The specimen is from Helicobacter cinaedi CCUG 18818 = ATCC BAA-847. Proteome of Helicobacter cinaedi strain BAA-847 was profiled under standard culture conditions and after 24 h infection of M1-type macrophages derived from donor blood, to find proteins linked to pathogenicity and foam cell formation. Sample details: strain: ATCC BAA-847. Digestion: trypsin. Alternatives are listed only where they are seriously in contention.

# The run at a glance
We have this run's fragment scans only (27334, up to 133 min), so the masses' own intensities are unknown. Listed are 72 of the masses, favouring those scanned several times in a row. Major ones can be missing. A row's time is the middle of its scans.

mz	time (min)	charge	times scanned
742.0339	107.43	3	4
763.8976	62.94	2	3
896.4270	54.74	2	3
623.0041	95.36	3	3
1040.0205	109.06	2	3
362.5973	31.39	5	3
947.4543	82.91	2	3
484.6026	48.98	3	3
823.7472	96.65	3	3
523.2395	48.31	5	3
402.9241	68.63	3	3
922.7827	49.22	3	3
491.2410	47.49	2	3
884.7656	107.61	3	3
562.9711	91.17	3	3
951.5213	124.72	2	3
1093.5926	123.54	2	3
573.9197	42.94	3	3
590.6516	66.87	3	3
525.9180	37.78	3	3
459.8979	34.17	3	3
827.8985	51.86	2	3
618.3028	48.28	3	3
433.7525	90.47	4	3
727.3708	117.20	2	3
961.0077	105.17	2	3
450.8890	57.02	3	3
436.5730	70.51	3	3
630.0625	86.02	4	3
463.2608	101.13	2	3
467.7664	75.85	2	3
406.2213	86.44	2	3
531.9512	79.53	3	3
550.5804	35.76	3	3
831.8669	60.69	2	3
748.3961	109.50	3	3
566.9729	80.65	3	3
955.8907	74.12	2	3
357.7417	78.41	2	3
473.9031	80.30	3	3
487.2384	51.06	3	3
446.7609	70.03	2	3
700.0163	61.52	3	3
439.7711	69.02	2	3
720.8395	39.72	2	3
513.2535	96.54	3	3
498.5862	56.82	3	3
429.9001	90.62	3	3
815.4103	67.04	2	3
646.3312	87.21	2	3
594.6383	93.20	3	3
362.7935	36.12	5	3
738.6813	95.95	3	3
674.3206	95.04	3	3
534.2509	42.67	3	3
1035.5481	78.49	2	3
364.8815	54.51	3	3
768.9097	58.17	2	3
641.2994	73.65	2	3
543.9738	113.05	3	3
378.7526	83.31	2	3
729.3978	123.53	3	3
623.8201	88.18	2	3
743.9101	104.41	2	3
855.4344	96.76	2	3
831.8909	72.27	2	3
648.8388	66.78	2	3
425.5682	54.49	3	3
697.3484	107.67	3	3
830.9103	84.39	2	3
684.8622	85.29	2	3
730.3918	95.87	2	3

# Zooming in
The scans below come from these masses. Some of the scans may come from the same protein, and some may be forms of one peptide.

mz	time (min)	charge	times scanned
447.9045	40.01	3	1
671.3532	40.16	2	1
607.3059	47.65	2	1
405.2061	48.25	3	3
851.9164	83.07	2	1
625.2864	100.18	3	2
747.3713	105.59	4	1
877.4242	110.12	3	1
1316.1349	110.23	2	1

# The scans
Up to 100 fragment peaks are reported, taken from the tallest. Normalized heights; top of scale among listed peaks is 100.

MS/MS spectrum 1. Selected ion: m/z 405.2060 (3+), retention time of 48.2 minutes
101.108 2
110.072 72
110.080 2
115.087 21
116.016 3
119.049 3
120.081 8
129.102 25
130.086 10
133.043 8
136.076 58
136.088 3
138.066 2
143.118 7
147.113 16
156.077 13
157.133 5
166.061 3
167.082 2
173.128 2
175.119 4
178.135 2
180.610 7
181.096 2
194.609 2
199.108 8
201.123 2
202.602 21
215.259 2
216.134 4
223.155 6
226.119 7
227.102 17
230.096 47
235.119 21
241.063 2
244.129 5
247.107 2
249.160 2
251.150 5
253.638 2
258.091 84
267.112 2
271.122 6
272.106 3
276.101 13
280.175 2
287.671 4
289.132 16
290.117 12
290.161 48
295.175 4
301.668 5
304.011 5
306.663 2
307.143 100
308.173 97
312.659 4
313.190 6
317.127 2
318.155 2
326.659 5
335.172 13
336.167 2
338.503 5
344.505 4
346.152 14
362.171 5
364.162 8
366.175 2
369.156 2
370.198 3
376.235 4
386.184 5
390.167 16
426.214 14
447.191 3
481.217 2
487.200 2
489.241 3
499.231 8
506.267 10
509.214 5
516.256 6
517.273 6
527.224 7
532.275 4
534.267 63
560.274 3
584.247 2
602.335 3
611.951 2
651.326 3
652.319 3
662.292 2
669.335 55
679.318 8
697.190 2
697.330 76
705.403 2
Labelled peaks: 147.113 y1 +K, 307.143 y2 +C[+57.0215], 202.602 y3^2 +P, 308.173 b3 +GIH, 534.267 b5 +PE, 697.330 b6 +Y, 129.102 y1-H2O, 130.086 y1-NH3, 289.132 y2-H2O, 290.117 y2-NH3, 386.184 y3-H2O, 290.161 b3-H2O, 516.256 b5-H2O, 679.318 b6-H2O, 143.118 a2, 280.175 a3, 669.335 a6, 199.108 int(PE-CO), 223.155 int(IH-CO), 227.102 int(PE), 230.096 int(PC[+57.0215]-CO), 235.119 int(HP), 251.150 int(IH), 258.091 int(PC[+57.0215]), 346.152 int(HPE-H2O), 364.162 int(HPE), 390.167 int(PEY), 527.224 int(HPEY), 101.108 K immonium, 110.072 H immonium, 133.043 C(cam) immonium, 136.076 Y immonium
Peptide: GIHPEYIPC[+57.0215]K
ID confidence: 99%
Not ruled out: none in contention

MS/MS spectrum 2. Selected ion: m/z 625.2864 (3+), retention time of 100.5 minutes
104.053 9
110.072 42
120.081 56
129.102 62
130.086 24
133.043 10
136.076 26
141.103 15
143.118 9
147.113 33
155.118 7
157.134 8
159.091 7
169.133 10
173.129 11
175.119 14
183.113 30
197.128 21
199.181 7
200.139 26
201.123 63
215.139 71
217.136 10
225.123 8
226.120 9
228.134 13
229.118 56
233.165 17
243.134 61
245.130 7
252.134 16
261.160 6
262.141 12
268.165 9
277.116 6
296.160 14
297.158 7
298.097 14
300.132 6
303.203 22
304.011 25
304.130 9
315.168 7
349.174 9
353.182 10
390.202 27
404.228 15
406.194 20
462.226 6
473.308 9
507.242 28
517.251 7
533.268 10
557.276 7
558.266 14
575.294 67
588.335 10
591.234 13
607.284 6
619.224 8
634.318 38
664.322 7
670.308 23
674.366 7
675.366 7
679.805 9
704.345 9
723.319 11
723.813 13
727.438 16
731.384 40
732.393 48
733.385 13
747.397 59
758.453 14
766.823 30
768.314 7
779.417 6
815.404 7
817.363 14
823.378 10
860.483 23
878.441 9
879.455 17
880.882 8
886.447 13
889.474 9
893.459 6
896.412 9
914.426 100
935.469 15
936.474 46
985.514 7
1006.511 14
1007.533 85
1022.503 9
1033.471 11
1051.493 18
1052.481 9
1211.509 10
Labelled peaks: 147.113 y1 +K, 262.141 y2 +D, 349.174 y3 +S, 406.194 y4 +G, 507.242 y5 +T, 670.308 y6 +Y, 817.363 y7 +F, 914.426 y8 +P, 1051.493 y9 +H, 1211.509 y10 +C[+57.0215], 679.805 y11^2 +F, 723.319 y12^2 +S, 766.823 y13^2 +S, 880.882 y15^2 +DI, 229.118 b2 +ID, 823.378 b7, 129.102 y1-H2O, 130.086 y1-NH3, 896.412 y8-H2O, 1033.471 y9-H2O, 517.251 y9-H2O^2, 201.123 a2, 110.072 H immonium, 120.081 F immonium, 133.043 C(cam) immonium, 136.076 Y immonium
Peptide: IDISSFC[+57.0215]HPFYTGSDK
ID confidence: 99%
Not ruled out: none in contention

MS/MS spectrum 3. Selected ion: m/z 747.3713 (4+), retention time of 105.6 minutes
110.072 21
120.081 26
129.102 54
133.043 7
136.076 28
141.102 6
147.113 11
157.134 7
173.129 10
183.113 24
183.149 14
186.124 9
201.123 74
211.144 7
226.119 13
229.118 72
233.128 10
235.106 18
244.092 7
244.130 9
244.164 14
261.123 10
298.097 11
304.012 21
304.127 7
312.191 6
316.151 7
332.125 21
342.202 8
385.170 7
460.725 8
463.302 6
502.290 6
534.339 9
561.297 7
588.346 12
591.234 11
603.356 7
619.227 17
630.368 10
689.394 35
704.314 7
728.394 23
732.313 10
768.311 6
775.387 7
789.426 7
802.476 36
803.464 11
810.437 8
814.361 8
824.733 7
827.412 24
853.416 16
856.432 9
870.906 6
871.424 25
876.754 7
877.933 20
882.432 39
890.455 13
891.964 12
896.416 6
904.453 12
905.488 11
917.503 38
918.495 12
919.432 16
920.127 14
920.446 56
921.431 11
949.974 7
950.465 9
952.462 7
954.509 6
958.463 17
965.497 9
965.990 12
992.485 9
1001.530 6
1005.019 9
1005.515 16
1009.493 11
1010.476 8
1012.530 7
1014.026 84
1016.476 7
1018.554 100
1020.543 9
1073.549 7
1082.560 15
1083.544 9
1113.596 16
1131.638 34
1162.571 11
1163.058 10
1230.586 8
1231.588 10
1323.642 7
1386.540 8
Labelled peaks: 147.113 y1 +K, 588.346 y5, 689.394 y6 +T, 802.476 y7 +I, 917.503 y8 +D, 1018.554 y9 +T, 1131.638 y10 +I, 630.368 y11^2 +K, 810.437 y15^2, 891.964 y16^2 +Y, 965.497 y17^2 +F, 1014.026 y18^2 +P, 1082.560 y19^2 +H, 1162.571 y20^2 +C[+57.0215], 775.387 y20^3, 853.416 y22^3 +SF, 882.432 y23^3 +S, 920.127 y24^3 +I, 958.463 y25^3 +D, 229.118 b2 +ID, 342.202 b3 +I, 871.424 b23^3, 904.453 b24^3 +V, 129.102 y1-H2O, 1001.530 y9-NH3, 1005.019 y18-H2O^2, 1005.515 y18-NH3^2, 1073.549 y19-H2O^2, 201.123 a2, 235.106 int(SF), 244.130 int(DK), 298.097 int(C[+57.0215]H), 316.151 int(DIS), 110.072 H immonium, 120.081 F immonium, 133.043 C(cam) immonium, 136.076 Y immonium, 965.990 y17^2+i
Peptide: IDISSFC[+57.0215]HPFYTGSDKITDITGRVEK
ID confidence: 99%
Not ruled out: none in contention

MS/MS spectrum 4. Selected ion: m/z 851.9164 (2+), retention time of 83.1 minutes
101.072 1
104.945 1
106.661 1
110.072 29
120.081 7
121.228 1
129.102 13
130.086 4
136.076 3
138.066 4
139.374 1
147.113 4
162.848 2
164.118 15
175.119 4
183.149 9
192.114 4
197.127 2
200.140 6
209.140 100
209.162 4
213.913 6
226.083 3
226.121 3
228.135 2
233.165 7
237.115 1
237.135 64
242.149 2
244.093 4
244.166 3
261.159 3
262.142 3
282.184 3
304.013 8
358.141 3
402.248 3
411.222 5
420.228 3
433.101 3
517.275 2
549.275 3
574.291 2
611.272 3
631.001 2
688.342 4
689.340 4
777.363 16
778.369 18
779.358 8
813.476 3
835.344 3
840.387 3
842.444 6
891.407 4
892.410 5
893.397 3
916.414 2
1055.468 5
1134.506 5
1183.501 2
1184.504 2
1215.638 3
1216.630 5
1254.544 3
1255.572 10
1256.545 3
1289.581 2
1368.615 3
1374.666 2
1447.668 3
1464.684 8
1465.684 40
Labelled peaks: nothing assigned
Peptide: no peptide assigned

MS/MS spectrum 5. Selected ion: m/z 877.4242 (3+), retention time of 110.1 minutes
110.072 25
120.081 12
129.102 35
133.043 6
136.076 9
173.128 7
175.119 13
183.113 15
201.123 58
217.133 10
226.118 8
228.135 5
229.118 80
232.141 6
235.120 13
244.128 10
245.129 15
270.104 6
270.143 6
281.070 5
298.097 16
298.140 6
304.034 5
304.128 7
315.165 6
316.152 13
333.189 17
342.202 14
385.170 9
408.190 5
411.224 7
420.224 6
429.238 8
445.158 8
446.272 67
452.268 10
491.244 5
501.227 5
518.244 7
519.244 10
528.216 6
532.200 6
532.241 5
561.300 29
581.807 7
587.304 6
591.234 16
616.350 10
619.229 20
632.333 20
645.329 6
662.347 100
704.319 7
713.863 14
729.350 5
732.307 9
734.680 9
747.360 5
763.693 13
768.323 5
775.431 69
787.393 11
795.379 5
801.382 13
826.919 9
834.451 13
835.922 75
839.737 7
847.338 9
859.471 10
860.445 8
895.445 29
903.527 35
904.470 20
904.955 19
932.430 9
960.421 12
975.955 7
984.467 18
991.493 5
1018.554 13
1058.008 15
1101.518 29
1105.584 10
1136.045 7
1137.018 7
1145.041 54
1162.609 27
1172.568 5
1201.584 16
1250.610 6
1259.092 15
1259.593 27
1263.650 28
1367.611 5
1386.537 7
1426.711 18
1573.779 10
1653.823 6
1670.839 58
Compared with scan 3, this peptide measures about 356.21 Da lighter. Recurring here: scan 3's b2 and b3. Shifted by that mass: scan 3's y5 to 232.141 (y2 here), y6 to 333.189 (y3 here), y7 to 446.272 (y4 here), y8 to 561.300 (y5 here), y9 to 662.347 (y6 here).
Labelled peaks: 175.119 y1 +R, 232.141 y2 +G, 333.189 y3 +T, 446.272 y4 +I, 561.300 y5 +D, 662.347 y6 +T, 775.431 y7 +I, 903.527 y8 +K, 452.268 y8^2, 1018.554 y9 +D, 1105.584 y10 +S, 1162.609 y11 +G, 581.807 y11^2, 1263.650 y12 +T, 632.333 y12^2, 1426.711 y13 +Y, 713.863 y13^2, 1573.779 y14 +F, 787.393 y14^2, 1670.839 y15 +P, 835.922 y15^2, 984.467 y17^2 +C[+57.0215]H, 1058.008 y18^2 +F, 1101.518 y19^2 +S, 1145.041 y20^2 +S, 763.693 y20^3, 1201.584 y21^2 +I, 801.382 y21^3, 1259.092 y22^2 +D, 229.118 b2 +ID, 342.202 b3 +I, 429.238 b4 +S, 960.421 b8, 1367.611 b11 +PFY, 1653.823 y15-NH3, 826.919 y15-H2O^2, 895.445 y16-H2O^2, 411.224 b4-H2O, 645.329 b6-H2O, 975.955 b17-H2O^2, 201.123 a2, 932.430 a8, 217.133 int(PF-CO), 235.120 int(HP), 244.128 int(DK), 245.129 int(PF), 270.104 int(C[+57.0215]H-CO), 298.097 int(C[+57.0215]H), 298.140 int(DIS-H2O), 316.152 int(DIS), 408.190 int(PFY), 532.200 int(SFC[+57.0215]H), 110.072 H immonium, 120.081 F immonium, 133.043 C(cam) immonium, 136.076 Y immonium, 1259.593 y22^2+i
Peptide: IDISSFC[+57.0215]HPFYTGSDKITDITGR
ID confidence: 99%
Not ruled out: none in contention

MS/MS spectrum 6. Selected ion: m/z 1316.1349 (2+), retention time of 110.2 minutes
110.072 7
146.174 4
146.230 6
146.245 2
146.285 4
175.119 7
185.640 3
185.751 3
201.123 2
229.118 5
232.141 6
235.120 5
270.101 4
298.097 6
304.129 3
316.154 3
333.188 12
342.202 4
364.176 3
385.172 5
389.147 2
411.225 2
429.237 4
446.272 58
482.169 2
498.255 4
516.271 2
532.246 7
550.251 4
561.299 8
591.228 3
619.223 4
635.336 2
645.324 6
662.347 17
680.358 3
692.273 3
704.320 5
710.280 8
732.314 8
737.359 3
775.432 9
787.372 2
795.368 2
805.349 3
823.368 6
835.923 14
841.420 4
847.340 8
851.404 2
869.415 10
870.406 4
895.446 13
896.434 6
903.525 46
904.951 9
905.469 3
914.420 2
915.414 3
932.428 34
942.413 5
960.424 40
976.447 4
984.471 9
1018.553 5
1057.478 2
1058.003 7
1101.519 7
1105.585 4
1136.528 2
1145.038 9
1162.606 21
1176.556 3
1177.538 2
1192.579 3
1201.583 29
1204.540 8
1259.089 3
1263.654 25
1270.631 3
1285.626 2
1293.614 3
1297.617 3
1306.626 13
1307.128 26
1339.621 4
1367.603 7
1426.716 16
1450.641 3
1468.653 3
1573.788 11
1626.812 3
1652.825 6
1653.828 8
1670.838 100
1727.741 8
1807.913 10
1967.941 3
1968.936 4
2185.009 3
Labelled peaks: 175.119 y1 +R, 232.141 y2 +G, 333.188 y3 +T, 446.272 y4 +I, 561.299 y5 +D, 662.347 y6 +T, 775.432 y7 +I, 903.525 y8 +K, 1018.553 y9 +D, 1105.585 y10 +S, 1162.606 y11 +G, 1263.654 y12 +T, 1426.716 y13 +Y, 1573.788 y14 +F, 1670.838 y15 +P, 835.923 y15^2, 1807.913 y16 +H, 1967.941 y17 +C[+57.0215], 984.471 y17^2, 1058.003 y18^2 +F, 1101.519 y19^2 +S, 1145.038 y20^2 +S, 1201.583 y21^2 +I, 1259.089 y22^2 +D, 229.118 b2 +ID, 342.202 b3 +I, 429.237 b4 +S, 516.271 b5 +S, 823.368 b7 +FC[+57.0215], 960.424 b8 +H, 1057.478 b9 +P, 1204.540 b10 +F, 1367.603 b11 +Y, 1468.653 b12 +T, 1727.741 b15 +GSD, 2185.009 b19, 1652.825 y15-H2O, 895.446 y16-H2O^2, 1136.528 y20-NH3^2, 1192.579 y21-H2O^2, 411.225 b4-H2O, 498.255 b5-H2O, 645.324 b6-H2O, 805.349 b7-H2O, 942.413 b8-H2O, 1450.641 b12-H2O, 976.447 b17-NH3^2, 201.123 a2, 795.368 a7, 932.428 a8, 1176.556 a10, 1339.621 a11, 1306.626 prec-H2O^2, 1307.128 prec-NH3^2, 235.120 int(HP), 270.101 int(C[+57.0215]H-CO), 298.097 int(C[+57.0215]H), 482.169 int(SSFC[+57.0215]), 110.072 H immonium, 1653.828 y15-H2O+i, 1968.936 y17+i
Peptide: IDISSFC[+57.0215]HPFYTGSDKITDITGR isolated at M+1
ID confidence: 99%
Not ruled out: none in contention

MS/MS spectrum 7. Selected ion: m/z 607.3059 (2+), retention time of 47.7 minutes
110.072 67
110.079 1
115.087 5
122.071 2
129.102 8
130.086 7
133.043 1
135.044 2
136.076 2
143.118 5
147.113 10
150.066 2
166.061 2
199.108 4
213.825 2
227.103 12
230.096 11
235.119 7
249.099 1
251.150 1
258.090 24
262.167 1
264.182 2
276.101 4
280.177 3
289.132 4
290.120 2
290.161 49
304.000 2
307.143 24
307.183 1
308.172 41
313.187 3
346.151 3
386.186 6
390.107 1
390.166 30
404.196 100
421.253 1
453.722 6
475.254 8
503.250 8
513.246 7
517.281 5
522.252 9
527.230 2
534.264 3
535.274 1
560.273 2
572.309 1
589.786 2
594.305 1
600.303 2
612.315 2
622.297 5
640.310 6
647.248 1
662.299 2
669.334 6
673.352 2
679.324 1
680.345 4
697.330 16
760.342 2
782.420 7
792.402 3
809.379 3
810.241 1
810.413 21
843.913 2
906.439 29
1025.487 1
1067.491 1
Same neutral mass as scan 1, in a different charge state. The peaks in common include scan 1's b3, b5, b6, y1 and y2.
Labelled peaks: 147.113 y1 +K, 307.143 y2 +C[+57.0215], 404.196 y3 +P, 517.281 y4 +I, 680.345 y5 +Y, 809.379 y6 +E, 906.439 y7 +P, 453.722 y7^2, 522.252 y8^2 +H, 308.172 b3 +GIH, 534.264 b5 +PE, 697.330 b6 +Y, 810.413 b7 +I, 1067.491 b9 +PC[+57.0215], 129.102 y1-H2O, 130.086 y1-NH3, 289.132 y2-H2O, 290.120 y2-NH3, 386.186 y3-H2O, 1025.487 y8-H2O, 513.246 y8-H2O^2, 290.161 b3-H2O, 679.324 b6-H2O, 792.402 b7-H2O, 143.118 a2, 280.177 a3, 669.334 a6, 782.420 a7, 199.108 int(PE-CO), 227.103 int(PE), 230.096 int(PC[+57.0215]-CO), 235.119 int(HP), 251.150 int(IH), 258.090 int(PC[+57.0215]), 390.166 int(PEY), 503.250 int(PEYI), 600.303 int(PEYIP), 110.072 H immonium, 133.043 C(cam) immonium, 136.076 Y immonium
Peptide: GIHPEYIPC[+57.0215]K
ID confidence: 99%
Not ruled out: none in contention

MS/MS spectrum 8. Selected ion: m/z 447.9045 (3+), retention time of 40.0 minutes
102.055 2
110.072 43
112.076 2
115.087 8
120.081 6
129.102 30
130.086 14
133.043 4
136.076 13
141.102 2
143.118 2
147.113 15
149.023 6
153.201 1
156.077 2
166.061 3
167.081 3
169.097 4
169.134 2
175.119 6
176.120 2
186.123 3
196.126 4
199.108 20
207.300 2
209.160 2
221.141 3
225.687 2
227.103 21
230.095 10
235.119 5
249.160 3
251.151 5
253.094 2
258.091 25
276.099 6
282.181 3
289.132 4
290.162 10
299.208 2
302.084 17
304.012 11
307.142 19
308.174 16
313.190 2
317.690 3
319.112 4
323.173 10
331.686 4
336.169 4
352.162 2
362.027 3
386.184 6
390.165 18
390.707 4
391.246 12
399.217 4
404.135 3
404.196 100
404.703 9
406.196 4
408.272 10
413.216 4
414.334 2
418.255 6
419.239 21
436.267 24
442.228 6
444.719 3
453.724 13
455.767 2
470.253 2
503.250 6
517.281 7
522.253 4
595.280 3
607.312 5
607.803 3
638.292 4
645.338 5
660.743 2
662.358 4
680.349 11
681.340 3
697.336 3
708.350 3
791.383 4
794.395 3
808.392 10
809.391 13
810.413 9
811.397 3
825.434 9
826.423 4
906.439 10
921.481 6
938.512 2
Compared with scan 7, this peptide measures about 128.09 Da heavier. Recurring here: that scan's y2, y3, y4, y5, y6, y7, y7^2 and y8^2. Moved by the same mass: that scan's b3 to 436.267 (b4 here), b5 to 662.358 (b6 here), b6 to 825.434 (b7 here), b7 to 938.512 (b8 here).
Labelled peaks: 147.113 y1 +K, 307.142 y2 +C[+57.0215], 404.196 y3 +P, 517.281 y4 +I, 680.349 y5 +Y, 809.391 y6 +E, 906.439 y7 +P, 453.724 y7^2, 522.253 y8^2 +H, 607.312 y10^2 +GI, 186.123 b2 +KG, 299.208 b3 +I, 436.267 b4 +H, 662.358 b6 +PE, 331.686 b6^2, 825.434 b7 +Y, 413.216 b7^2, 938.512 b8 +I, 129.102 y1-H2O, 130.086 y1-NH3, 289.132 y2-H2O, 386.184 y3-H2O, 791.383 y6-H2O, 444.719 y7-H2O^2, 169.097 b2-NH3, 282.181 b3-NH3, 141.102 b3-H2O^2, 418.255 b4-H2O, 419.239 b4-NH3, 645.338 b6-NH3, 323.173 b6-NH3^2, 808.392 b7-NH3, 404.703 b7-NH3^2, 921.481 b8-NH3, 408.272 a4, 442.228 prec-NH3^3, 199.108 int(PE-CO), 227.103 int(PE), 230.095 int(PC[+57.0215]-CO), 235.119 int(HP), 251.151 int(IH), 258.091 int(PC[+57.0215]), 308.174 int(GIH), 390.165 int(PEY), 406.196 int(EYI), 503.250 int(PEYI), 102.055 E immonium, 110.072 H immonium, 133.043 C(cam) immonium, 136.076 Y immonium
Peptide: KGIHPEYIPC[+57.0215]K
ID confidence: 99%
Not ruled out: none in contention

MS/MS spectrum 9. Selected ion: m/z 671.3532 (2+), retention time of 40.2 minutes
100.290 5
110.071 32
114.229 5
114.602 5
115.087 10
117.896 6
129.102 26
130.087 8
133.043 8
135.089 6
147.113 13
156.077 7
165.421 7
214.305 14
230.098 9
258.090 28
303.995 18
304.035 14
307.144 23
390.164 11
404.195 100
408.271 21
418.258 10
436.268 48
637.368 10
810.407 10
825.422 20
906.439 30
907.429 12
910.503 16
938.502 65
The same neutral mass as scan 8, at another charge and at about the same time. Shared peaks include that scan's b4, b7, b8, y1, y2, y3 and y7.
Labelled peaks: 147.113 y1 +K, 307.144 y2 +C[+57.0215], 404.195 y3 +P, 906.439 y7, 436.268 b4, 825.422 b7 +PEY, 938.502 b8 +I, 129.102 y1-H2O, 130.087 y1-NH3, 418.258 b4-H2O, 408.271 a4, 230.098 int(PC[+57.0215]-CO), 258.090 int(PC[+57.0215]), 390.164 int(PEY), 110.071 H immonium, 133.043 C(cam) immonium
Peptide: KGIHPEYIPC[+57.0215]K
ID confidence: 99%
Not ruled out: none in contention

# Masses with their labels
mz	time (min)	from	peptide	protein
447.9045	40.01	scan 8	KGIHPEYIPC[+57.0215]K	rpmE
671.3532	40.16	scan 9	KGIHPEYIPC[+57.0215]K	rpmE
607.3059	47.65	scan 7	GIHPEYIPC[+57.0215]K	rpmE
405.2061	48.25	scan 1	GIHPEYIPC[+57.0215]K	rpmE
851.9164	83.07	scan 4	unassigned	-
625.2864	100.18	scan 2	IDISSFC[+57.0215]HPFYTGSDK	rpmE
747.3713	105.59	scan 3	IDISSFC[+57.0215]HPFYTGSDKITDITGRVEK	rpmE
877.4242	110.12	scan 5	IDISSFC[+57.0215]HPFYTGSDKITDITGR	rpmE
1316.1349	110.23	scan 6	IDISSFC[+57.0215]HPFYTGSDKITDITGR isolated at M+1	rpmE

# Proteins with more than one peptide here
- Scans 1, 2, 3, 5, 6, 7, 8 and 9: 5 peptides of Large ribosomal subunit protein bL31 (rpmE, A0AAI8MMD8). These scans cover residues 3-13 and 34-59 of its 67 residues.